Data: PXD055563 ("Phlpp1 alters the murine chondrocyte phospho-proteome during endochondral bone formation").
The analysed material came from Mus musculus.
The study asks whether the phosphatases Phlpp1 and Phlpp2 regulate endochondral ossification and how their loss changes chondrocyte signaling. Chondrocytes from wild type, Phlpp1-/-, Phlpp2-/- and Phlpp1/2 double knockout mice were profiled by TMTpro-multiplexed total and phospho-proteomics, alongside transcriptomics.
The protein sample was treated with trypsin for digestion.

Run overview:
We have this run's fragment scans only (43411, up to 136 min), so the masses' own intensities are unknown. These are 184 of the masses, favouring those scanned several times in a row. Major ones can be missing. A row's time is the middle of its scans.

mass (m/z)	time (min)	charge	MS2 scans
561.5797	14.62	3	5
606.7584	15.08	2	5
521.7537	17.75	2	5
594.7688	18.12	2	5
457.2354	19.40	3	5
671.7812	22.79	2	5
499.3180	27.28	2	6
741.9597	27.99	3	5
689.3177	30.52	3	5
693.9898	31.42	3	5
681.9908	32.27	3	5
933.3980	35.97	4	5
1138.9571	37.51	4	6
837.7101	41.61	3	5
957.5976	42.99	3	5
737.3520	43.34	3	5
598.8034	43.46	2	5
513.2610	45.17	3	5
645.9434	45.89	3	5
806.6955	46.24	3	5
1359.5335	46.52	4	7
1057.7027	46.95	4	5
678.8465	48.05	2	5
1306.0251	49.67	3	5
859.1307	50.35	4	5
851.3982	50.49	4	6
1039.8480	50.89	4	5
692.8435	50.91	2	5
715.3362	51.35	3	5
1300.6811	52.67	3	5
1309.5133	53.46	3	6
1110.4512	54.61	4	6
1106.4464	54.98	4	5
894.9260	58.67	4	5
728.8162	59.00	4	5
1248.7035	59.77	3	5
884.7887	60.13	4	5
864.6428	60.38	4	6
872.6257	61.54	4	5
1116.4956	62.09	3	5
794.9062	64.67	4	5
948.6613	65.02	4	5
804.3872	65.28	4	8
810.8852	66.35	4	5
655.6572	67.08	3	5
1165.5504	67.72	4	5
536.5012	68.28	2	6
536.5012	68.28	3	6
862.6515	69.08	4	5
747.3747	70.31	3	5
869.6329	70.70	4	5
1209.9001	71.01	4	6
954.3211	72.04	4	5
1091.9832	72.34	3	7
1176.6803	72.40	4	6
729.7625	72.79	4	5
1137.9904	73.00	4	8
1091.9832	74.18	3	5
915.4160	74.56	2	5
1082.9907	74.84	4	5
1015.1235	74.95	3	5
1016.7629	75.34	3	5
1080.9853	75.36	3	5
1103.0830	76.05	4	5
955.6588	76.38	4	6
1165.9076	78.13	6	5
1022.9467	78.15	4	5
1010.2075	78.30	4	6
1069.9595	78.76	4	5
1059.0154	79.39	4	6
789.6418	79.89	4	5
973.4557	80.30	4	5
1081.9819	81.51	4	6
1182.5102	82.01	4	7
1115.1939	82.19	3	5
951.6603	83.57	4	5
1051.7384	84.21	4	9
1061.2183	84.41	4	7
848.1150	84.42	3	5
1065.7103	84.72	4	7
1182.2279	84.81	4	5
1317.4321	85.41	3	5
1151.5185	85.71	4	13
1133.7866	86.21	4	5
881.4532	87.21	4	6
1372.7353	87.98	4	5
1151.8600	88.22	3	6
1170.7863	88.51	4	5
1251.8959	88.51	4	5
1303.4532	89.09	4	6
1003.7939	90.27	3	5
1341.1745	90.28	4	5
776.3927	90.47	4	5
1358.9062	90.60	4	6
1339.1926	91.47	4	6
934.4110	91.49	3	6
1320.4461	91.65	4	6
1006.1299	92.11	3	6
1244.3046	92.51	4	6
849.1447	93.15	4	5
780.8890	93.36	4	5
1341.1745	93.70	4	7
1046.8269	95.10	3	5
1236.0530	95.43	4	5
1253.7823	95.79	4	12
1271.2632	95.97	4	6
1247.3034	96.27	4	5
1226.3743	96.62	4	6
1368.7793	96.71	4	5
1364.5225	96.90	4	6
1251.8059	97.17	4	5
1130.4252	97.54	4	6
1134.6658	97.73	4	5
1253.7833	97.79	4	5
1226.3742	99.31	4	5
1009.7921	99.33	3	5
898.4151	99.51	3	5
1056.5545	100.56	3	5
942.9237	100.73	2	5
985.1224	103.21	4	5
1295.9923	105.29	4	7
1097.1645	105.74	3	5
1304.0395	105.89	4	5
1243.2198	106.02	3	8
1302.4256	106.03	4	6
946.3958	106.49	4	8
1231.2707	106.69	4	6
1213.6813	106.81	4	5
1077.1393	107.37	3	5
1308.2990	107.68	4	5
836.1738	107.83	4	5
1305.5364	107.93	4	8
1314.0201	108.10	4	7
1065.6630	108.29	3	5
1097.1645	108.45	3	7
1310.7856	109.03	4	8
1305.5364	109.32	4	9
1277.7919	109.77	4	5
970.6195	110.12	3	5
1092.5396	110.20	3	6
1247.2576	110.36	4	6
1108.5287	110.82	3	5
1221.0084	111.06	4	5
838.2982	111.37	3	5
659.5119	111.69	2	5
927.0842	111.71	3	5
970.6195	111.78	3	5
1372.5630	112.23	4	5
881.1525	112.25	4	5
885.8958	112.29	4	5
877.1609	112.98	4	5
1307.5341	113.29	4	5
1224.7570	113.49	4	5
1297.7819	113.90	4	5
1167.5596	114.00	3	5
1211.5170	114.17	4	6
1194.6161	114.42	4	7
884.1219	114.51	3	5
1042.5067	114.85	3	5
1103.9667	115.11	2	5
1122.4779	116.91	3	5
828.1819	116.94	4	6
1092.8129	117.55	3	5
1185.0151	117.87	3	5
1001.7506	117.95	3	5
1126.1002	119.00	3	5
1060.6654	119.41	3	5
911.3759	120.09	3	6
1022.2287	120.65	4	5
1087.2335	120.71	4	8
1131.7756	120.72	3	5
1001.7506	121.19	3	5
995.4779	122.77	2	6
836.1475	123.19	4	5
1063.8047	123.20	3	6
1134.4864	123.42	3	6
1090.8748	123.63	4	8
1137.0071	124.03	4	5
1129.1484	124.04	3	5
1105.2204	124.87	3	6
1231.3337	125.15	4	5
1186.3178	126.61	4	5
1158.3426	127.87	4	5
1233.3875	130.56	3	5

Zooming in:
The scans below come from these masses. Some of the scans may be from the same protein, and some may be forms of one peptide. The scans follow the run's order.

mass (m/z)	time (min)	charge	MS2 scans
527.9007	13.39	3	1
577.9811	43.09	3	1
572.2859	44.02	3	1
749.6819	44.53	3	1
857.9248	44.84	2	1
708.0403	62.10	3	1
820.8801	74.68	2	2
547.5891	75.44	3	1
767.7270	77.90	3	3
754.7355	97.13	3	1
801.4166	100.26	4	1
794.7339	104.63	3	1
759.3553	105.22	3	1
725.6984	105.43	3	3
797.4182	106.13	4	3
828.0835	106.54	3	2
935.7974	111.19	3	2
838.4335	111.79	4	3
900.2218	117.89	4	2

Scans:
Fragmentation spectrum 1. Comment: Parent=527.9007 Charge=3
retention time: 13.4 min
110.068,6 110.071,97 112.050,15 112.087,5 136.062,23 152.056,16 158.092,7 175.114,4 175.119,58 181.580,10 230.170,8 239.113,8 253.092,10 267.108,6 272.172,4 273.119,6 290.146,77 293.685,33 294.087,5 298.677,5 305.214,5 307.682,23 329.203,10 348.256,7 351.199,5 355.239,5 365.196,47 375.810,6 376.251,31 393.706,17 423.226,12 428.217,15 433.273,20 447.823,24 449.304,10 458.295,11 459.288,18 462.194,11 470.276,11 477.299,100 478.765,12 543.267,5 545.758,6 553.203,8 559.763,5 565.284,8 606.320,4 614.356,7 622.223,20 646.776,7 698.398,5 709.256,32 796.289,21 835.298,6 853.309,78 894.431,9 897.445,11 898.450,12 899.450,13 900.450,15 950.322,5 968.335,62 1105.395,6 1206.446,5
Ions assigned:
ion	m/z
y(1) +R	175.12
y(2) +D	290.15
y(4) +GD	462.19
y(5) +C(cam)	622.22
y(6) +S	709.26
y(7) +S	796.29
y(8) +G	853.31
y(9) +D	968.34
y(10) +H	1105.40
y(10)²⁺	553.20
y(11) +T	1206.45
b(1) +(tmtpro)-A	376.25
b(2) +T	477.30
b(3) +H	614.36
b(3)²⁺	307.68
b(4)²⁺ +D	365.20
b(5)²⁺ +G	393.71
b(10)²⁺	646.78
y(1)-NH3	158.09
y(2)-NH3	273.12
y(8)-H2O	835.30
y(9)-H2O	950.32
b(2)-H2O	459.29
b(3)-H2O²⁺	298.68
b(6)-H2O²⁺	428.22
a(1)	348.26
a(2)	449.30
internal TH	239.11
internal HD	253.09
imm. H	110.07
imm. R-NH3	112.09
intact tag	305.21
Proposed sequence: (tmtpro)-ATHDGSSC(cam)GDDR
Posterior probability: 0.99
Source protein: Lysosome-associated membrane glycoprotein 2 (Lamp2, P17047)

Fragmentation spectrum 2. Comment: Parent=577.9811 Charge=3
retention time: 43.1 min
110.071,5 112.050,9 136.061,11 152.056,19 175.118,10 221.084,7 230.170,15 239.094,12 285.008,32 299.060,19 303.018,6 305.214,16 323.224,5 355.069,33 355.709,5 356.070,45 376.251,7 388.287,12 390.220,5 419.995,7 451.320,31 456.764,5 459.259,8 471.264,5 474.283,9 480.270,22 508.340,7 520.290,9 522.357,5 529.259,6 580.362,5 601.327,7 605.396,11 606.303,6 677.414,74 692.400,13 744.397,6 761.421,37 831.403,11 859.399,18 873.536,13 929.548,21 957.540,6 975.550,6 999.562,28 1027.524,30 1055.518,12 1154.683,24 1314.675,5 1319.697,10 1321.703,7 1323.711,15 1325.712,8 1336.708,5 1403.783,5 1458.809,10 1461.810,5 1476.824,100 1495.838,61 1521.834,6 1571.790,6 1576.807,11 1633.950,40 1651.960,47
Ions assigned:
ion	m/z
y(1) +K(tmtpro)	451.32
y(2) +E	580.36
y(3) +P	677.41
y(5) +PV	873.54
b(4)	692.40
b(5) +S(ph)	859.40
b(7) +PV	1055.52
b(5)-H3PO4	761.42
b(7)-H3PO4	957.54
a(5)	831.40
a(7)	1027.52
intact tag	305.21
Proposed sequence: (tmtpro)-SGSRS(ph)PVPEK(tmtpro)
Posterior probability: 0.95
Source protein: Serine/arginine-rich splicing factor 5 (Srsf5, O35326)

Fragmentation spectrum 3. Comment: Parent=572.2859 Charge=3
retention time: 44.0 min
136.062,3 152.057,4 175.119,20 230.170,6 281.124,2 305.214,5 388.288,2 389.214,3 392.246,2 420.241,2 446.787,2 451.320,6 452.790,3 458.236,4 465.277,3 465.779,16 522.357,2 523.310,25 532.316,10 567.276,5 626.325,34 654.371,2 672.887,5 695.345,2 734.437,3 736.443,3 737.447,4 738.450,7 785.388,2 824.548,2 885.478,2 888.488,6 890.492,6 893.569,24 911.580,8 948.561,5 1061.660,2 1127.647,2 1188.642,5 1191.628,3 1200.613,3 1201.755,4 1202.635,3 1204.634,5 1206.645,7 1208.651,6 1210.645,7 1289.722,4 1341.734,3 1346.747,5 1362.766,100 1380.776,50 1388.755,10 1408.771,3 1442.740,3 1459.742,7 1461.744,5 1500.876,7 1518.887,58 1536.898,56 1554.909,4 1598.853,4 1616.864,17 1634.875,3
Ions assigned:
ion	m/z
y(1) +R	175.12
y(3) +VD	389.21
b(1) +(tmtpro)-S	392.25
b(2) +K(tmtpro)	824.55
y(4)-H3PO4	458.24
y(6)-H3PO4	626.33
b(3)-H3PO4	893.57
b(5)-H3PO4	1061.66
b(8)-H3PO4	1442.74
intact tag	305.21
Proposed sequence: (tmtpro)-SK(tmtpro)S(ph)PAS(ph)VDR
Posterior probability: 0.99
Source protein: Serine/arginine-rich splicing factor 5 (Srsf5, O35326)

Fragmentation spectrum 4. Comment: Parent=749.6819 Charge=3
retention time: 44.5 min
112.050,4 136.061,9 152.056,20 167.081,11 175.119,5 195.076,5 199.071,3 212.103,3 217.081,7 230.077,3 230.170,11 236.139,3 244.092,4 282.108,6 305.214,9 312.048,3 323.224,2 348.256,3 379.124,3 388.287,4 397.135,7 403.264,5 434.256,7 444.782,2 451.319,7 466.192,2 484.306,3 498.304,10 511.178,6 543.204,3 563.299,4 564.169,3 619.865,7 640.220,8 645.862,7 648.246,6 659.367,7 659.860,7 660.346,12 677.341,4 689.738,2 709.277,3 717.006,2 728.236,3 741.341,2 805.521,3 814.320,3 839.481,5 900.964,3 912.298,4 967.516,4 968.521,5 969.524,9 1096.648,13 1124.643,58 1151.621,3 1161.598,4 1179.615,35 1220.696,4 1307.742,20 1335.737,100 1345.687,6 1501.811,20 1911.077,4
Ions assigned:
ion	m/z
y(6)	648.25
y(8) +PS(ph)	912.30
b(1) +(tmtpro)-E	434.26
b(2) +E	563.30
b(3)²⁺ +K(tmtpro)	498.30
b(4) +E	1124.64
b(6) +PN	1335.74
y(2)-H2O	217.08
y(8)-H3PO4	814.32
b(6)-H2O²⁺	659.37
b(6)-NH3²⁺	659.86
b(8)-H3PO4	1501.81
b(11)-H3PO4²⁺	900.96
a(4)	1096.65
a(6)	1307.74
internal PN	212.10
internal DN	230.08
internal NE	244.09
internal PSDNE	543.20
internal PS(ph)PSD	564.17
intact tag	305.21
Proposed sequence: (tmtpro)-EEK(tmtpro)EPNPS(ph)PSDNES
Posterior probability: 0.95
Source protein: Transmembrane protein 154 (Tmem154, Q8C4Q9)

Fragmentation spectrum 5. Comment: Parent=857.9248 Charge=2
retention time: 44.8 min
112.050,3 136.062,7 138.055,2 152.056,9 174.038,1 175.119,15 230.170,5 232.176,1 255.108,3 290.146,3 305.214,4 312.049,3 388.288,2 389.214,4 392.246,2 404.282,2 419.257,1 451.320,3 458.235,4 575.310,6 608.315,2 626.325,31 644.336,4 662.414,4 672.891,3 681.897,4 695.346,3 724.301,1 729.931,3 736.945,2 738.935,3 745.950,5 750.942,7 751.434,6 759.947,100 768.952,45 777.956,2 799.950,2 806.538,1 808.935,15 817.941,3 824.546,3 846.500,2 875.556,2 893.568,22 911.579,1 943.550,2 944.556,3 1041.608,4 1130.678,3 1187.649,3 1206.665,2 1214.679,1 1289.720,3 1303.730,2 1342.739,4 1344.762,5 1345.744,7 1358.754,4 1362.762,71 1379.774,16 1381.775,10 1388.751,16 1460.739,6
Same neutral mass as scan 3, in a different charge state. Shared peaks include that scan's b(1), b(2), y(1) and y(3).
Ions assigned:
ion	m/z
y(1) +R	175.12
y(2) +D	290.15
y(3) +V	389.21
y(6) +PAS(ph)	724.30
b(1) +(tmtpro)-S	392.25
b(2) +K(tmtpro)	824.55
y(4)-H3PO4	458.24
y(6)-H3PO4	626.33
b(2)-H2O	806.54
b(3)-H3PO4	893.57
p-H3PO4²⁺	808.94
intact tag	305.21
Proposed sequence: (tmtpro)-SK(tmtpro)S(ph)PAS(ph)VDR
Posterior probability: 0.99
Source protein: Serine/arginine-rich splicing factor 5 (Srsf5, O35326)

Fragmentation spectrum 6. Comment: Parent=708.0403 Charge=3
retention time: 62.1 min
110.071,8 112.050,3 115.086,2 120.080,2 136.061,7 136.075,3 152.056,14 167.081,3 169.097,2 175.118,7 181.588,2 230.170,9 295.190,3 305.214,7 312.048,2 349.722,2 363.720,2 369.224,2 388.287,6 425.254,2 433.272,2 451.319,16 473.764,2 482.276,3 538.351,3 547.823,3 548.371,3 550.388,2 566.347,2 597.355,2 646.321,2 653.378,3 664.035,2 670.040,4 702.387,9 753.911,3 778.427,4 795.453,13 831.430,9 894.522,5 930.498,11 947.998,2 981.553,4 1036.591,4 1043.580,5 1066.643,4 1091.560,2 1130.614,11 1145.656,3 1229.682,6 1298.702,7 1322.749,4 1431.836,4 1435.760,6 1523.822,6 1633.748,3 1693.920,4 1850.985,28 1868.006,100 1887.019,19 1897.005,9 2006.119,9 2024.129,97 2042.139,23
Ions assigned:
ion	m/z
y(1) +R	175.12
y(7)	702.39
y(8) +E	831.43
y(9) +V	930.50
y(10) +I	1043.58
y(11) +S	1130.61
y(12) +V	1229.68
b(1) +(tmtpro)-Q	433.27
b(2)²⁺ +R	295.19
b(3)²⁺ +H	363.72
y(13)-H3PO4	1298.70
y(14)-H3PO4	1435.76
b(4)-H3PO4	795.45
b(5)-H3PO4	894.52
b(6)-H3PO4	981.55
b(7)-H3PO4²⁺	547.82
b(8)-H3PO4²⁺	597.36
b(9)-H3PO4	1322.75
b(11)-H3PO4	1523.82
b(13)-H3PO4	1693.92
imm. H	110.07
intact tag	305.21
Proposed sequence: (tmtpro)-QRHS(ph)VSIVESNLGVGR
Posterior probability: 0.99
Source protein: Rap guanine nucleotide exchange factor 2 (Rapgef2, Q8CHG7)

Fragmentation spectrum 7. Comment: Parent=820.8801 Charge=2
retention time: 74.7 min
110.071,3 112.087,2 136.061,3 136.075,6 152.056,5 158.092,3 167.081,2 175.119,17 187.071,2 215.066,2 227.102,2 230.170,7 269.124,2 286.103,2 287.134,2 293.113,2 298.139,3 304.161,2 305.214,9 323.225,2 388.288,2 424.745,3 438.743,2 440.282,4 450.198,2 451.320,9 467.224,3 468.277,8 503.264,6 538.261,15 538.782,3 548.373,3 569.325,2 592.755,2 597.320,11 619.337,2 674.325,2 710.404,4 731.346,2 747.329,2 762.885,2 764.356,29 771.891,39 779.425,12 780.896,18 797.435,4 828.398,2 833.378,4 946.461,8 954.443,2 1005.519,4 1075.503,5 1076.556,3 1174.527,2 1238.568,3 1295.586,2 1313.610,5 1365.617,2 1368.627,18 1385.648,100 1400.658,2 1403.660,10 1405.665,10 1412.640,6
Ions assigned:
ion	m/z
y(1) +R	175.12
y(2) +E	304.16
y(3) +Y	467.22
y(4) +A	538.26
y(6) +PE	764.36
b(1) +(tmtpro)-Y	468.28
b(2) +E	597.32
b(3) +I	710.40
b(7)	1174.53
y(1)-NH3	158.09
y(2)-NH3	287.13
y(3)-NH3	450.20
y(6)-NH3	747.33
y(7)-H3PO4	833.38
y(8)-H3PO4	946.46
y(9)-H3PO4	1075.50
b(4)-H3PO4	779.43
b(6)-H3PO4	1005.52
b(7)-H3PO4	1076.56
a(1)	440.28
a(2)	569.33
p-H3PO4²⁺	771.89
internal PE	227.10
internal YE	293.11
internal PEA	298.14
imm. R-NH3	112.09
imm. Y	136.08
intact tag	305.21
Proposed sequence: (tmtpro)-YEIS(ph)PEAYER
Posterior probability: 0.99
Source protein: Tubulin-folding cofactor B (Tbcb, Q9D1E6)

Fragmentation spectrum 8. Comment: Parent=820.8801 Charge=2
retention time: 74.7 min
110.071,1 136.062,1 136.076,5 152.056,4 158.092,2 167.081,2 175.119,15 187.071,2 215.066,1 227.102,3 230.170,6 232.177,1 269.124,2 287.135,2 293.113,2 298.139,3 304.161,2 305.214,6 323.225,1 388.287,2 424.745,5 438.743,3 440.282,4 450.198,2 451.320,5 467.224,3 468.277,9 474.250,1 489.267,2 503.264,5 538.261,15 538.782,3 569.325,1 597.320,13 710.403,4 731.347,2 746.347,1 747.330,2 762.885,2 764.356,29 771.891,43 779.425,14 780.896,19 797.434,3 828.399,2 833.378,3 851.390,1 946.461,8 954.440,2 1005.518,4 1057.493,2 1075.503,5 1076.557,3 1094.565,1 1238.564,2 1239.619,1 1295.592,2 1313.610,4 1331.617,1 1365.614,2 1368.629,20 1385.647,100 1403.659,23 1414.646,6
The same precursor as scan 7 and at about the same time. The peaks in common include that scan's b(1), b(2), b(3), y(1), y(2), y(3), y(4) and y(6).
Ions assigned:
ion	m/z
y(1) +R	175.12
y(2) +E	304.16
y(3) +Y	467.22
y(4) +A	538.26
y(6) +PE	764.36
b(1) +(tmtpro)-Y	468.28
b(2) +E	597.32
b(3) +I	710.40
y(1)-NH3	158.09
y(2)-NH3	287.14
y(3)-NH3	450.20
y(6)-H2O	746.35
y(6)-NH3	747.33
y(7)-H3PO4	833.38
y(8)-H3PO4	946.46
y(9)-H3PO4	1075.50
b(4)-H3PO4	779.43
b(6)-H3PO4	1005.52
b(7)-H3PO4	1076.56
b(8)-H3PO4	1239.62
a(1)	440.28
a(2)	569.33
p-H3PO4²⁺	771.89
internal PE	227.10
internal YE	293.11
internal PEA	298.14
imm. Y	136.08
intact tag	305.21
Proposed sequence: (tmtpro)-YEIS(ph)PEAYER
Posterior probability: 0.99
Source protein: Tubulin-folding cofactor B (Tbcb, Q9D1E6)

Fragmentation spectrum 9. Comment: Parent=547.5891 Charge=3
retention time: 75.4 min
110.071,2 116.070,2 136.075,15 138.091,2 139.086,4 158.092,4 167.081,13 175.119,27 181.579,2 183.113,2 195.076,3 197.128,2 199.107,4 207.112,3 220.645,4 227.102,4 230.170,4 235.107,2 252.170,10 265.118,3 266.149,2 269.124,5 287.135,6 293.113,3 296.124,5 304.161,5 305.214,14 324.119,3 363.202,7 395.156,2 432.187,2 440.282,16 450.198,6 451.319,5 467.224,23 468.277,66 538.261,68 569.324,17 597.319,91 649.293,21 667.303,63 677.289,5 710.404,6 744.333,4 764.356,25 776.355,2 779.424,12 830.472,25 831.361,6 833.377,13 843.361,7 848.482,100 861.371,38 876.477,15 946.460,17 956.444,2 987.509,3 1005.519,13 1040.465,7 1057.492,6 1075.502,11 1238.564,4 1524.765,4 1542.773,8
The same neutral mass as scan 7, in a different charge state. Recurring here: that scan's b(1), b(2), b(3), y(1), y(2), y(3), y(4) and y(6).
Ions assigned:
ion	m/z
y(1) +R	175.12
y(2) +E	304.16
y(3) +Y	467.22
y(4) +A	538.26
y(5) +E	667.30
y(6) +P	764.36
b(1) +(tmtpro)-Y	468.28
b(2) +E	597.32
b(3) +I	710.40
y(1)-NH3	158.09
y(2)-NH3	287.14
y(3)-NH3	450.20
y(5)-H2O	649.29
y(7)-H3PO4	833.38
y(8)-H3PO4	946.46
y(9)-H3PO4	1075.50
b(4)-H3PO4	779.42
b(5)-H3PO4	876.48
b(5)-H2O	956.44
b(6)-H3PO4	1005.52
a(1)	440.28
a(2)	569.32
internal PE-CO	199.11
internal AY-CO	207.11
internal PE	227.10
internal AY	235.11
internal YE-CO	265.12
internal YE	293.11
imm. Y	136.08
intact tag	305.21
Proposed sequence: (tmtpro)-YEIS(ph)PEAYER
Posterior probability: 0.99
Source protein: Tubulin-folding cofactor B (Tbcb, Q9D1E6)

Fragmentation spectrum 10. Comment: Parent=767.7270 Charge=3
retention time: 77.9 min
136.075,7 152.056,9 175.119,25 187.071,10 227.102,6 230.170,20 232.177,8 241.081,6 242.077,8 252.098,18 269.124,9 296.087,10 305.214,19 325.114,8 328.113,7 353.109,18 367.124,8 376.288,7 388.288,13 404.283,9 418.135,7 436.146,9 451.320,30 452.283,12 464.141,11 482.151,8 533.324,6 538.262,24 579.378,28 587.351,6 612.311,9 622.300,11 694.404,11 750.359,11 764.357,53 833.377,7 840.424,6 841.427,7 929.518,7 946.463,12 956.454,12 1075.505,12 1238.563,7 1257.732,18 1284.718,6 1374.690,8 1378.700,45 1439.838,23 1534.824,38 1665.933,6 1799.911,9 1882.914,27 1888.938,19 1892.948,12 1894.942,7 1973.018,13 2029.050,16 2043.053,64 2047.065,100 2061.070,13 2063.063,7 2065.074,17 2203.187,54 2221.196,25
Relative to scan 7, the neutral mass is about 660.41 Da heavier. Shared peaks include that scan's y(1), y(4) and y(6). Moved by the same mass: that scan's b(2) to 1257.73 (b(5) here).
Ions assigned:
ion	m/z
y(1) +R	175.12
y(4) +AYE	538.26
y(6) +PE	764.36
b(1) +(tmtpro)-V	404.28
b(2) +E	533.32
b(5) +K(tmtpro)YE	1257.73
y(7)-H3PO4	833.38
y(8)-H3PO4	946.46
y(9)-H3PO4	1075.51
y(10)-H3PO4	1238.56
y(12)-H3PO4	1799.91
b(7)-H3PO4	1439.84
b(9)-H3PO4	1665.93
a(1)	376.29
imm. Y	136.08
intact tag	305.21
Proposed sequence: (tmtpro)-VEK(tmtpro)YEIS(ph)PEAYER
Posterior probability: 0.99
Source protein: Tubulin-folding cofactor B (Tbcb, Q9D1E6)

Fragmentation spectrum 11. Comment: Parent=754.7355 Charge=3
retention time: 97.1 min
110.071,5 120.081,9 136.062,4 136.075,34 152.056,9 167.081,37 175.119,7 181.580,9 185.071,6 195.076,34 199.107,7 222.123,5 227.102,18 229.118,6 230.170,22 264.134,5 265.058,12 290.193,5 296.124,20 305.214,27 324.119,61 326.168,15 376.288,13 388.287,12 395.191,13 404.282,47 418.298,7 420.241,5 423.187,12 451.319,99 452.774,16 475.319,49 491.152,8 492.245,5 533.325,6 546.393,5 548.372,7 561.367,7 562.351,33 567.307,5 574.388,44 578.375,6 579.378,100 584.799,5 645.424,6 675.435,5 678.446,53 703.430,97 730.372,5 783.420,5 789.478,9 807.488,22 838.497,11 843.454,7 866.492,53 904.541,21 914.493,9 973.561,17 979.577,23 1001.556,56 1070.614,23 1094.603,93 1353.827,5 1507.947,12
Ions assigned:
ion	m/z
y(1) +K(tmtpro)	451.32
y(2) +Q	579.38
y(2)²⁺	290.19
y(3) +V	678.45
y(4) +E	807.49
y(5) +P	904.54
y(5)²⁺	452.77
y(7)²⁺ +PS(ph)	584.80
b(1) +(tmtpro)-V	404.28
b(2) +A	475.32
b(3) +V	574.39
b(4) +E	703.43
b(5) +Y	866.49
b(6) +L	979.58
b(7) +D	1094.60
y(2)-H2O	561.37
y(2)-NH3	562.35
y(4)-H2O	789.48
y(6)-H3PO4	973.56
y(7)-H3PO4	1070.61
a(1)	376.29
a(3)	546.39
a(4)	675.44
a(5)	838.50
internal PE-CO	199.11
internal PE	227.10
internal VE	229.12
internal PS(ph)	265.06
internal LDP	326.17
internal PS(ph)PE	491.15
imm. Y	136.08
intact tag	305.21
Proposed sequence: (tmtpro)-VAVEYLDPS(ph)PEVQK(tmtpro)
Posterior probability: 0.99
Source protein: Mitotic checkpoint protein BUB3 (Bub3, Q9WVA3)

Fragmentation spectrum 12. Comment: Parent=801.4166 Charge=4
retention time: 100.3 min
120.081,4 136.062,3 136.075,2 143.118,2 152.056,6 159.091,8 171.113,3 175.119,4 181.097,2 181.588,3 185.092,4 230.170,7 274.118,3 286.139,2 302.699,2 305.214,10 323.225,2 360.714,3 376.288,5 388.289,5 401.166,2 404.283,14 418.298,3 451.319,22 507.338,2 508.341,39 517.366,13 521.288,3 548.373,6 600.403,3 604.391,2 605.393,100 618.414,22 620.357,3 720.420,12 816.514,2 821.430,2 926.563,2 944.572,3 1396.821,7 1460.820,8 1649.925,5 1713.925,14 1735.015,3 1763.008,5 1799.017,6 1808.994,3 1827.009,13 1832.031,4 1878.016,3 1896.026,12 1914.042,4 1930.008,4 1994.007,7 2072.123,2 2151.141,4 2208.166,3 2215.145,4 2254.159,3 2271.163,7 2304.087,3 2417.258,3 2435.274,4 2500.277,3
Ions assigned:
ion	m/z
y(1) +K(tmtpro)	451.32
y(2) +G	508.34
y(3) +P	605.39
y(4) +D	720.42
y(4)²⁺	360.71
b(1) +(tmtpro)-V	404.28
b(2) +L	517.37
b(3) +T	618.41
b(5) +PT	816.51
b(6) +Q	944.57
b(10)	1460.82
b(3)-H2O	600.40
b(6)-H2O	926.56
b(10)-CH4SO	1396.82
b(13)-H3PO4	1713.93
b(14)-H3PO4	1827.01
b(15)-H3PO4	1914.04
b(15)-H2O	1994.01
b(17)-H3PO4	2215.15
b(20)-H3PO4	2500.28
a(1)	376.29
internal GL-CO	143.12
internal GL	171.11
internal PS	185.09
internal SW	274.12
internal DGL	286.14
internal DGLD	401.17
imm. W	159.09
intact tag	305.21
Proposed sequence: (tmtpro)-VLTPTQVM(ox)NRPSS(ph)ISWDGLDPGK(tmtpro)
Posterior probability: 0.45
Also possible: (tmtpro)-VLTPTQVM(ox)NRPS(ph)SISWDGLDPGK(tmtpro), 0.40; (tmtpro)-VLTPTQVM(ox)NRPSSIS(ph)WDGLDPGK(tmtpro), 0.10
Source protein: Phosphatidylethanolamine-binding protein 1 (Pebp1, P70296)

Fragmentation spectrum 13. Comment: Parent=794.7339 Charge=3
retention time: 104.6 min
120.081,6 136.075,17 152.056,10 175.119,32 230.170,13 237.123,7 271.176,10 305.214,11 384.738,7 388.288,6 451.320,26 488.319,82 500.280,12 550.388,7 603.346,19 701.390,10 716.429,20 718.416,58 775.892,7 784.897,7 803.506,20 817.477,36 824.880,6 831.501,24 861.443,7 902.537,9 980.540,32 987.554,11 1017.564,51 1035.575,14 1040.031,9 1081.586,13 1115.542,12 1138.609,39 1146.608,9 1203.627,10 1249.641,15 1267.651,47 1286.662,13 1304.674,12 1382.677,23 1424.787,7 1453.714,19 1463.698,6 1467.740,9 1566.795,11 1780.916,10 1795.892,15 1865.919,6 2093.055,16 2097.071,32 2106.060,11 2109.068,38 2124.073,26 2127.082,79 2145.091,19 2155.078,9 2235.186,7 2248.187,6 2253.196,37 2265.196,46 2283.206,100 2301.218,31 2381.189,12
Ions assigned:
ion	m/z
y(1) +R	175.12
y(4) +SIL	488.32
y(5) +D	603.35
y(6) +L	716.43
y(7) +T	817.48
y(8) +Y	980.54
y(9) +T	1081.59
y(10) +G	1138.61
y(11) +E	1267.65
y(12) +D	1382.68
y(13) +A	1453.71
y(14) +I	1566.80
b(7)	1115.54
y(2)-NH3	271.18
y(11)-H2O	1249.64
b(4)-H3PO4	718.42
b(5)-H3PO4	831.50
b(6)-H3PO4	902.54
b(7)-H3PO4	1017.56
b(8)-H3PO4	1146.61
b(9)-H3PO4	1203.63
b(10)-H3PO4	1304.67
b(11)-H3PO4	1467.74
b(12)-H3PO4²⁺	784.90
b(12)-H2O²⁺	824.88
imm. Y	136.08
intact tag	305.21
Proposed sequence: (tmtpro)-RTSS(ph)IADEGTYTLDSILR
Posterior probability: 0.55
Also possible: (tmtpro)-RTS(ph)SIADEGTYTLDSILR, 0.35; (tmtpro)-RT(ph)SSIADEGTYTLDSILR, 0.10
Source protein: Unconventional myosin-Va (Myo5a, Q99104)

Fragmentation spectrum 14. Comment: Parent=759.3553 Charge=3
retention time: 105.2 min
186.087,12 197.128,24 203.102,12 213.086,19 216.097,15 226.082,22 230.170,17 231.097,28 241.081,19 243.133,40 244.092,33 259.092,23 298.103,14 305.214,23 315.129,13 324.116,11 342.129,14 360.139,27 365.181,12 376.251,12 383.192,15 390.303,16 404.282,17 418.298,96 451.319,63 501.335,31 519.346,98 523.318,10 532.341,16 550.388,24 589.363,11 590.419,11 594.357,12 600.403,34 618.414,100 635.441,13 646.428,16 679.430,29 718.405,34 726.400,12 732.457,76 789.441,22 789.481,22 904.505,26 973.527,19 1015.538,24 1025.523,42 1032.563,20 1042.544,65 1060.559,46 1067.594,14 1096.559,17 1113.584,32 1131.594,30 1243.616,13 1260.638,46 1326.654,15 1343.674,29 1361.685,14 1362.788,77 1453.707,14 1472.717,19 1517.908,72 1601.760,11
Ions assigned:
ion	m/z
b(1) +(tmtpro)-I	418.30
b(2) +T	519.35
b(3) +V	618.41
b(4) +N	732.46
b(5) +G	789.48
b(6) +D	904.51
y(2)-H2O	243.13
b(2)-H2O	501.34
b(3)-H2O	600.40
b(7)-H3PO4	973.53
b(8)-H3PO4	1060.56
b(9)-H3PO4	1131.59
b(10)-H3PO4	1260.64
b(11)-H3PO4	1361.69
a(1)	390.30
a(3)	590.42
internal ANE	315.13
internal ETE-H2O	342.13
internal ETE	360.14
intact tag	305.21
Proposed sequence: (tmtpro)-ITVNGDS(ph)SAETEELANEI
Posterior probability: 0.75
Also possible: (tmtpro)-ITVNGDSS(ph)AETEELANEI, 0.20
Source protein: N-alpha-acetyltransferase 15, NatA auxiliary subunit (Naa15, Q80UM3)

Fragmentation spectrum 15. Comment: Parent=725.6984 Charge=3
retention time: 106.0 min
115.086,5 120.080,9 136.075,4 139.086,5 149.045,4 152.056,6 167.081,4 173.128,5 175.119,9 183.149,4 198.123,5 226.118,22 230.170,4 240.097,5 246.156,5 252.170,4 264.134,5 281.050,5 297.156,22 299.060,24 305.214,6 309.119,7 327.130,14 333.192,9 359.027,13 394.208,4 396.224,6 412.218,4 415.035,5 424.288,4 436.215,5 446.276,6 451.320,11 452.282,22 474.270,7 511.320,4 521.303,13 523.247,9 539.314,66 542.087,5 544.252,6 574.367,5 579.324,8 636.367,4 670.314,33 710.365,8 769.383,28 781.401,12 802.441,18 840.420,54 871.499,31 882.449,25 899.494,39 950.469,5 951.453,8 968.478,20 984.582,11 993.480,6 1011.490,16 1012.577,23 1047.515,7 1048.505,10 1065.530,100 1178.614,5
Ions assigned:
ion	m/z
y(1) +R	175.12
y(4) +SSS	436.22
y(5) +S	523.25
y(6) +F	670.31
y(7) +V	769.38
y(8) +A	840.42
y(9) +Q	968.48
y(10) +P	1065.53
y(11) +L	1178.61
b(1) +(tmtpro)-F	452.28
b(2) +S	539.31
b(3) +P	636.37
y(9)-H2O	950.47
y(9)-NH3	951.45
y(10)-H2O	1047.52
y(10)-NH3	1048.51
b(2)-H2O	521.30
b(5)-H3PO4	802.44
b(6)-H3PO4	899.49
b(7)-H3PO4	1012.58
a(1)	424.29
a(2)	511.32
internal PQ-CO	198.12
internal PQ	226.12
internal PQA	297.16
internal PQAV	396.22
imm. F	120.08
intact tag	305.21
Proposed sequence: (tmtpro)-FSPPS(ph)PLPQAVFSSSSR
Posterior probability: 0.99
Source protein: Transcriptional enhancer factor TEF-5 (Tead3, P70210)

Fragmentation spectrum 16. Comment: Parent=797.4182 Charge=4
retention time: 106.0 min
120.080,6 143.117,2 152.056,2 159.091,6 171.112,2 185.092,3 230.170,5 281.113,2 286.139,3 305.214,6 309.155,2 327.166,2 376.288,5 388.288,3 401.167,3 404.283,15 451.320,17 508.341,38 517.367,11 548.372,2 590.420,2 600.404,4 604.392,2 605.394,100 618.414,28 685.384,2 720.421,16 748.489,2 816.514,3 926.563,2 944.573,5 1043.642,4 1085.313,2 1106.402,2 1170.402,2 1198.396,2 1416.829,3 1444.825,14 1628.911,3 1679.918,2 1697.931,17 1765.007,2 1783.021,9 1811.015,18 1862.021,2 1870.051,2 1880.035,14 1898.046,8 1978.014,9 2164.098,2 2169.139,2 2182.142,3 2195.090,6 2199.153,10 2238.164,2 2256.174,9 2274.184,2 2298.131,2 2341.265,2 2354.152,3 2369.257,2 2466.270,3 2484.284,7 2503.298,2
Ions assigned:
ion	m/z
y(1) +K(tmtpro)	451.32
y(2) +G	508.34
y(3) +P	605.39
y(4) +D	720.42
b(1) +(tmtpro)-V	404.28
b(2) +L	517.37
b(3) +T	618.41
b(5) +PT	816.51
b(6) +Q	944.57
b(7) +V	1043.64
b(10) +MNR	1444.83
b(12) +PS	1628.91
b(18)	2354.15
b(3)-H2O	600.40
b(6)-H2O	926.56
b(13)-H3PO4	1697.93
b(14)-H3PO4	1811.02
b(15)-H3PO4	1898.05
b(15)-H2O	1978.01
b(16)-H2O	2164.10
b(17)-H3PO4	2199.15
b(18)-H3PO4	2256.17
b(19)-H3PO4	2369.26
b(20)-H3PO4	2484.28
a(1)	376.29
a(3)	590.42
a(10)	1416.83
internal GL-CO	143.12
internal GL	171.11
internal PS	185.09
internal DGL	286.14
internal PTQ-H2O	309.16
internal PTQ	327.17
internal DGLD	401.17
imm. W	159.09
intact tag	305.21
Proposed sequence: (tmtpro)-VLTPTQVMNRPSS(ph)ISWDGLDPGK(tmtpro)
Posterior probability: 0.80
Also possible: (tmtpro)-VLTPTQVMNRPSSIS(ph)WDGLDPGK(tmtpro), 0.10; (tmtpro)-VLTPTQVMNRPS(ph)SISWDGLDPGK(tmtpro), 0.05
Source protein: Phosphatidylethanolamine-binding protein 1 (Pebp1, P70296)

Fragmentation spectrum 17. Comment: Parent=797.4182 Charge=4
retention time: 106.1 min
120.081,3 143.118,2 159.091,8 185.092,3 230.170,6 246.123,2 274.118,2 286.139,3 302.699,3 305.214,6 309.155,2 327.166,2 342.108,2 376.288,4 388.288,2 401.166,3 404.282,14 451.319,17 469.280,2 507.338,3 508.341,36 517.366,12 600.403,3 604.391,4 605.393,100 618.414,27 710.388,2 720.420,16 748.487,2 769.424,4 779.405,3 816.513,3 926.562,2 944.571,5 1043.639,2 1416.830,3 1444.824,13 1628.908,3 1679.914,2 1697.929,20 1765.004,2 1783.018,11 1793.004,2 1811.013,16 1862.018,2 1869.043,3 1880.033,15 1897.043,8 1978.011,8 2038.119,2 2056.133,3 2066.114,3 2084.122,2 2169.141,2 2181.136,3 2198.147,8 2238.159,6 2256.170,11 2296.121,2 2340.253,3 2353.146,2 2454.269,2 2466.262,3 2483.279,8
Ions assigned:
ion	m/z
y(1) +K(tmtpro)	451.32
y(2) +G	508.34
y(3) +P	605.39
y(4) +D	720.42
b(1) +(tmtpro)-V	404.28
b(2) +L	517.37
b(3) +T	618.41
b(5) +PT	816.51
b(6) +Q	944.57
b(7) +V	1043.64
b(10) +MNR	1444.82
b(12) +PS	1628.91
y(18)-H2O	2353.15
b(3)-H2O	600.40
b(6)-H2O	926.56
b(13)-H3PO4	1697.93
b(14)-H3PO4	1811.01
b(15)-H2O	1978.01
b(16)-H3PO4	2084.12
b(18)-H3PO4	2256.17
a(1)	376.29
a(10)	1416.83
internal PS	185.09
internal SW-CO	246.12
internal SW	274.12
internal DGL	286.14
internal PTQ-H2O	309.16
internal PTQ	327.17
internal DGLD	401.17
imm. W	159.09
intact tag	305.21
Proposed sequence: (tmtpro)-VLTPTQVMNRPSS(ph)ISWDGLDPGK(tmtpro)
Posterior probability: 0.75
Also possible: (tmtpro)-VLTPTQVMNRPSSIS(ph)WDGLDPGK(tmtpro), 0.15; (tmtpro)-VLTPTQVMNRPS(ph)SISWDGLDPGK(tmtpro), 0.05
Source protein: Phosphatidylethanolamine-binding protein 1 (Pebp1, P70296)

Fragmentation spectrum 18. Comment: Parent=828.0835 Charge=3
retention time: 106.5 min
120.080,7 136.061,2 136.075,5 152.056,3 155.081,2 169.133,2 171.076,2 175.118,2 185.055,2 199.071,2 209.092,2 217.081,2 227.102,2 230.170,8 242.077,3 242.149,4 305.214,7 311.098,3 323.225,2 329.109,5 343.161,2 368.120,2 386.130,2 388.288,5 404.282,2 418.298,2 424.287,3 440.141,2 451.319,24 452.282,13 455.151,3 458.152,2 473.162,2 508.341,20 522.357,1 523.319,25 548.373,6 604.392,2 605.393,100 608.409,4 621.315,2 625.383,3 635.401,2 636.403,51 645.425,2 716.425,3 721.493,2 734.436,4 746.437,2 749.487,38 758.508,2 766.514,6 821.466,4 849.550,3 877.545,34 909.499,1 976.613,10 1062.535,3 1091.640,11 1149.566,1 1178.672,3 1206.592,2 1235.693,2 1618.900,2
Ions assigned:
ion	m/z
y(1) +K(tmtpro)	451.32
y(2) +G	508.34
y(3) +P	605.39
y(4) +E	734.44
y(5) +S	821.47
b(1) +(tmtpro)-F	452.28
b(2) +A	523.32
b(3) +L	636.40
b(4) +L	749.49
b(5) +Q	877.55
b(6) +V	976.61
b(7) +D	1091.64
b(8) +S	1178.67
b(9) +G	1235.69
y(4)-H2O	716.43
y(8)-H3PO4	1062.54
y(9)-H3PO4	1149.57
y(10)-H3PO4	1206.59
a(1)	424.29
a(3)	608.41
a(4)	721.49
a(5)	849.55
internal PG	155.08
internal SE-H2O	199.07
internal EP-H2O	209.09
internal SE	217.08
internal EP	227.10
internal LQ	242.15
internal QVD	343.16
imm. F	120.08
intact tag	305.21
Proposed sequence: (tmtpro)-FALLQVDSGSGS(ph)DSEPGK(tmtpro)
Posterior probability: 0.70
Also possible: (tmtpro)-FALLQVDSGS(ph)GSDSEPGK(tmtpro), 0.30
Source protein: G kinase-anchoring protein 1 (Gkap1, Q9JMB0)

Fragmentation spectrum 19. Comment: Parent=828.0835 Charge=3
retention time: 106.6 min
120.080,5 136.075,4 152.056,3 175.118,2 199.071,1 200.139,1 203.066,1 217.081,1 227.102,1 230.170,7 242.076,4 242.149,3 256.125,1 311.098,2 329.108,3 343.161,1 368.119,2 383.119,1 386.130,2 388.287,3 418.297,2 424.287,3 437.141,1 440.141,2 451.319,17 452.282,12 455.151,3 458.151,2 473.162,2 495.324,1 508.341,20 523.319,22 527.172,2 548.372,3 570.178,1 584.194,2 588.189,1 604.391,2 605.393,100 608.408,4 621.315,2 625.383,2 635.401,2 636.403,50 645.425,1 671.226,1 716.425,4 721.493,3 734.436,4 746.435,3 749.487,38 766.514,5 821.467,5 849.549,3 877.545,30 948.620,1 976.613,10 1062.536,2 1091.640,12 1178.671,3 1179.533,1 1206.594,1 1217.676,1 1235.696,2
Ions assigned:
ion	m/z
y(1) +K(tmtpro)	451.32
y(2) +G	508.34
y(3) +P	605.39
y(4) +E	734.44
y(5) +S	821.47
b(1) +(tmtpro)-F	452.28
b(2) +A	523.32
b(3) +L	636.40
b(4) +L	749.49
b(5) +Q	877.55
b(6) +V	976.61
b(7) +D	1091.64
b(8) +S	1178.67
b(9) +G	1235.70
y(4)-H2O	716.43
y(8)-H3PO4	1062.54
y(10)-H3PO4	1206.59
b(9)-H2O	1217.68
a(1)	424.29
a(2)	495.32
a(3)	608.41
a(4)	721.49
a(5)	849.55
a(6)	948.62
internal SE-H2O	199.07
internal DS	203.07
internal SE	217.08
internal EP	227.10
internal LQ	242.15
internal QVD	343.16
imm. F	120.08
Proposed sequence: (tmtpro)-FALLQVDSGSGS(ph)DSEPGK(tmtpro)
Posterior probability: 0.70
Also possible: (tmtpro)-FALLQVDSGS(ph)GSDSEPGK(tmtpro), 0.30
Source protein: G kinase-anchoring protein 1 (Gkap1, Q9JMB0)

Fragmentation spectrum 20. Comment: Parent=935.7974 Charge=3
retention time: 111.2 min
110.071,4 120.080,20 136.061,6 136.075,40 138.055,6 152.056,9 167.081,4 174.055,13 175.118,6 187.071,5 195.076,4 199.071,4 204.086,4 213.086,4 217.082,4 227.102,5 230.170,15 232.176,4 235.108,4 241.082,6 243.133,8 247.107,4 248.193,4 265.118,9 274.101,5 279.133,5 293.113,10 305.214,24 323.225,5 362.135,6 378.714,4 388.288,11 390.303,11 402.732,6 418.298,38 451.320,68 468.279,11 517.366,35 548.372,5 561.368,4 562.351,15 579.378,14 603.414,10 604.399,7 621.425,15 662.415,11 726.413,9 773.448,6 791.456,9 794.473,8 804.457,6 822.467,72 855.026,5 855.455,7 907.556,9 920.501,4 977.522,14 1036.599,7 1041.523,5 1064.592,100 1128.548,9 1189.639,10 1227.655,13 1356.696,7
Ions assigned:
ion	m/z
y(1) +K(tmtpro)	451.32
y(2) +Q	579.38
y(3) +M(ox)	726.41
y(4) +E	855.46
y(6) +GE	1041.52
y(7) +S	1128.55
b(1) +(tmtpro)-I	418.30
b(2) +V	517.37
b(3) +S	604.40
b(4) +W(diox)	822.47
b(6) +LE	1064.59
b(7) +Y	1227.66
b(8) +E	1356.70
y(2)-H2O	561.37
y(2)-NH3	562.35
y(3)-CH4SO	662.42
y(4)-CH4SO	791.46
y(5)-CH4SO	920.50
y(6)-CH4SO	977.52
b(4)-H2O	804.46
a(1)	390.30
a(4)	794.47
a(6)	1036.60
internal GE	187.07
internal ES-H2O	199.07
internal ES	217.08
internal SF	235.11
internal LE	243.13
internal EY-CO	265.12
internal SGE	274.10
internal EY	293.11
imm. F	120.08
imm. Y	136.08
intact tag	305.21
Proposed sequence: (tmtpro)-IVSW(diox)LEYESSFSGEEM(ox)QK(tmtpro)
Posterior probability: 0.90
Source protein: Peptidyl-prolyl cis-trans isomerase FKBP4 (Fkbp4, P30416)

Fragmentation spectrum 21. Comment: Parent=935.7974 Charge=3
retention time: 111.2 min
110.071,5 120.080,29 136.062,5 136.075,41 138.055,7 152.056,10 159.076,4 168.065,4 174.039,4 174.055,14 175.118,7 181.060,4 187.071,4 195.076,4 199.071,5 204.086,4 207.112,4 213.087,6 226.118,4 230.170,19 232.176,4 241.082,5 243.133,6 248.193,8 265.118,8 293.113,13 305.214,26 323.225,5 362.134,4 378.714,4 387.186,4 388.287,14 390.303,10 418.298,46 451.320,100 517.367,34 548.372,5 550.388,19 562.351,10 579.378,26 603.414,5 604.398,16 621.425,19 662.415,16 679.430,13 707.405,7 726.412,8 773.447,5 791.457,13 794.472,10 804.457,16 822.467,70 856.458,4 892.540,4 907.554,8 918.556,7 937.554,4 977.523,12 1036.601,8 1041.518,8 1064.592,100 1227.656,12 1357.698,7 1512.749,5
Same precursor as scan 20 and at about the same time. The peaks in common include that scan's b(3), b(4), b(6), b(7), y(1), y(2), y(3) and y(6).
Ions assigned:
ion	m/z
y(1) +K(tmtpro)	451.32
y(2) +Q	579.38
y(3) +M(ox)	726.41
y(6) +GEE	1041.52
b(1) +(tmtpro)-I	418.30
b(2) +V	517.37
b(3) +S	604.40
b(4) +W(diox)	822.47
b(6) +LE	1064.59
b(7) +Y	1227.66
y(2)-NH3	562.35
y(3)-CH4SO	662.42
y(4)-CH4SO	791.46
y(6)-CH4SO	977.52
b(4)-H2O	804.46
b(10)-H2O	1512.75
a(1)	390.30
a(4)	794.47
a(6)	1036.60
internal GE-CO	159.08
internal GE	187.07
internal LE	243.13
internal EY-CO	265.12
internal EY	293.11
imm. F	120.08
imm. Y	136.08
intact tag	305.21
Proposed sequence: (tmtpro)-IVSW(diox)LEYESSFSGEEM(ox)QK(tmtpro)
Posterior probability: 0.90
Source protein: Peptidyl-prolyl cis-trans isomerase FKBP4 (Fkbp4, P30416)

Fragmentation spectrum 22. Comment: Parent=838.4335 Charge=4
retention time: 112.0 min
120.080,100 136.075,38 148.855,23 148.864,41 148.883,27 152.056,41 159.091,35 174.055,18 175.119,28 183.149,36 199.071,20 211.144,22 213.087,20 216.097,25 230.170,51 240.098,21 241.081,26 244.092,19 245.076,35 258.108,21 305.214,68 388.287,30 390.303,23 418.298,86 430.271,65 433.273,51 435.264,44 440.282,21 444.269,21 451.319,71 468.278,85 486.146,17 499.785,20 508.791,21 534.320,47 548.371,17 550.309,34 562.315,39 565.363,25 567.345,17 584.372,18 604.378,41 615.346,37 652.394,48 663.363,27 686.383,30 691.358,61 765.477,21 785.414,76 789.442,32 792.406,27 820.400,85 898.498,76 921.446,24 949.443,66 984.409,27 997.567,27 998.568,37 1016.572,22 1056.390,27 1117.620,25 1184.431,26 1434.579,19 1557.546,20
Ions assigned:
ion	m/z
y(1) +K(tmtpro)	451.32
y(2) +N	565.36
y(3) +S	652.39
y(4) +L	765.48
b(1) +(tmtpro)-Y	468.28
b(2) +V	567.35
b(3) +W(diox)	785.41
b(4) +L	898.50
b(5) +V	997.57
a(1)	440.28
imm. Y	136.08
imm. W	159.09
intact tag	305.21
Proposed sequence: (tmtpro)-YVW(diox)LVYEQEQPLSC(cam)DEPILSNK(tmtpro)
Posterior probability: 0.40
Source protein: Phosphatidylethanolamine-binding protein 1 (Pebp1, P70296), if the peptide is right

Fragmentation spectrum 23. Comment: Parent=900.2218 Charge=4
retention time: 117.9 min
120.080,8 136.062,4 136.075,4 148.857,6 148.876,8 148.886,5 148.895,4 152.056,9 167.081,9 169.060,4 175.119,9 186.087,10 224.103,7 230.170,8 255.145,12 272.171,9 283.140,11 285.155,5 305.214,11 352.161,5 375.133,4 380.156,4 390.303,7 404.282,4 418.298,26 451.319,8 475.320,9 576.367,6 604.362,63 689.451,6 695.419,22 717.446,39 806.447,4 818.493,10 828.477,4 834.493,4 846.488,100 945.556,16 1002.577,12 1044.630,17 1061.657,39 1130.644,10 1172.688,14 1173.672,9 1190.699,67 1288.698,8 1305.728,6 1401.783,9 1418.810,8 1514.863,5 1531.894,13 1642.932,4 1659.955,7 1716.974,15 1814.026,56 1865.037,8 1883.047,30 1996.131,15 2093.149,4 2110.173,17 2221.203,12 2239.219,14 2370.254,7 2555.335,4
Ions assigned:
ion	m/z
y(1) +R	175.12
y(2) +P	272.17
y(6)	695.42
y(9) +PIR	1061.66
y(10) +E	1190.70
y(11) +D	1305.73
y(12) +I	1418.81
y(13) +I	1531.89
y(14) +Q	1659.96
y(15) +G	1716.97
y(16) +P	1814.03
b(1) +(tmtpro)-I	418.30
b(2) +G	475.32
b(3) +E	604.36
b(4) +L	717.45
b(5) +E	846.49
b(6) +V	945.56
b(7) +G	1002.58
b(8) +Q	1130.64
y(2)-NH3	255.15
y(7)-NH3	834.49
y(9)-NH3	1044.63
y(10)-H2O	1172.69
y(10)-NH3	1173.67
y(11)-NH3	1288.70
y(12)-NH3	1401.78
y(13)-NH3	1514.86
y(14)-NH3	1642.93
y(17)-H3PO4	1883.05
y(18)-H3PO4	1996.13
y(19)-H3PO4	2110.17
y(20)-H3PO4	2239.22
y(21)-H3PO4	2370.25
y(23)-H3PO4	2555.34
b(5)-H2O	828.48
a(1)	390.30
a(3)	576.37
a(4)	689.45
a(5)	818.49
internal GQ	186.09
internal PGQ	283.14
internal VGQ	285.16
internal MEN	375.13
intact tag	305.21
Proposed sequence: (tmtpro)-IGELEVGQMENIS(ph)PGQIIDEPIRPVNIPR
Posterior probability: 0.99
Source protein: Unconventional myosin-Va (Myo5a, Q99104)

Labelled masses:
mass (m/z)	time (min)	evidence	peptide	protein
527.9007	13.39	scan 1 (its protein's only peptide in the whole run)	(tmtpro)-ATHDGSSC(cam)GDDR	Lamp2 (rests on one peptide)
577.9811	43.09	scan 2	(tmtpro)-SGSRS(ph)PVPEK(tmtpro)	Srsf5
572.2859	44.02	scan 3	(tmtpro)-SK(tmtpro)S(ph)PAS(ph)VDR	Srsf5
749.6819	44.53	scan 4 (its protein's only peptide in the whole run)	(tmtpro)-EEK(tmtpro)EPNPS(ph)PSDNES	Tmem154 (rests on one peptide)
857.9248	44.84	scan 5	(tmtpro)-SK(tmtpro)S(ph)PAS(ph)VDR	Srsf5
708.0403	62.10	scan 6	(tmtpro)-QRHS(ph)VSIVESNLGVGR	Rapgef2
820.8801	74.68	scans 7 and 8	(tmtpro)-YEIS(ph)PEAYER	Tbcb
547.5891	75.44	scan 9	(tmtpro)-YEIS(ph)PEAYER	Tbcb
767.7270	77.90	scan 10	(tmtpro)-VEK(tmtpro)YEIS(ph)PEAYER	Tbcb
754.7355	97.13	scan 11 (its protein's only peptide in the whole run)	(tmtpro)-VAVEYLDPS(ph)PEVQK(tmtpro)	Bub3 (rests on one peptide)
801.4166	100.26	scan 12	(tmtpro)-VLTPTQVM(ox)NRPSS(ph)ISWDGLDPGK(tmtpro) (site uncertain)	Pebp1
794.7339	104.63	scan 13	(tmtpro)-RTSS(ph)IADEGTYTLDSILR (site uncertain)	Myo5a
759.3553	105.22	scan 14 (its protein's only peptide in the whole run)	(tmtpro)-ITVNGDS(ph)SAETEELANEI (site uncertain)	Naa15 (rests on one peptide)
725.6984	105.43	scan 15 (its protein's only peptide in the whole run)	(tmtpro)-FSPPS(ph)PLPQAVFSSSSR	Tead3 (rests on one peptide)
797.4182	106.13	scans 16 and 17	(tmtpro)-VLTPTQVMNRPSS(ph)ISWDGLDPGK(tmtpro) (site uncertain)	Pebp1
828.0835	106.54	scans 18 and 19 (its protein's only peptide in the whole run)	(tmtpro)-FALLQVDSGSGS(ph)DSEPGK(tmtpro) (site uncertain)	Gkap1 (rests on one peptide)
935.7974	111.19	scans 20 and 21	(tmtpro)-IVSW(diox)LEYESSFSGEEM(ox)QK(tmtpro)	Fkbp4
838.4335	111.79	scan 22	(tmtpro)-YVW(diox)LVYEQEQPLSC(cam)DEPILSNK(tmtpro) (only a guess)	Pebp1, if the peptide is right
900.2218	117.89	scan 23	(tmtpro)-IGELEVGQMENIS(ph)PGQIIDEPIRPVNIPR	Myo5a

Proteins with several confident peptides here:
- Scans 2, 3 and 5: 2 peptides of Serine/arginine-rich splicing factor 5 (Srsf5, O35326). These scans cover residues 226-235 and 245-253 of its 269 residues.
- Scans 7, 8, 9 and 10: 2 peptides of Tubulin-folding cofactor B (Tbcb, Q9D1E6). These scans cover residues 104-116 of its 244 residues.
- Scans 13 and 23: 2 peptides of Unconventional myosin-Va (Myo5a, Q99104). These scans cover residues 1438-1466 and 1647-1664 of its 1853 residues.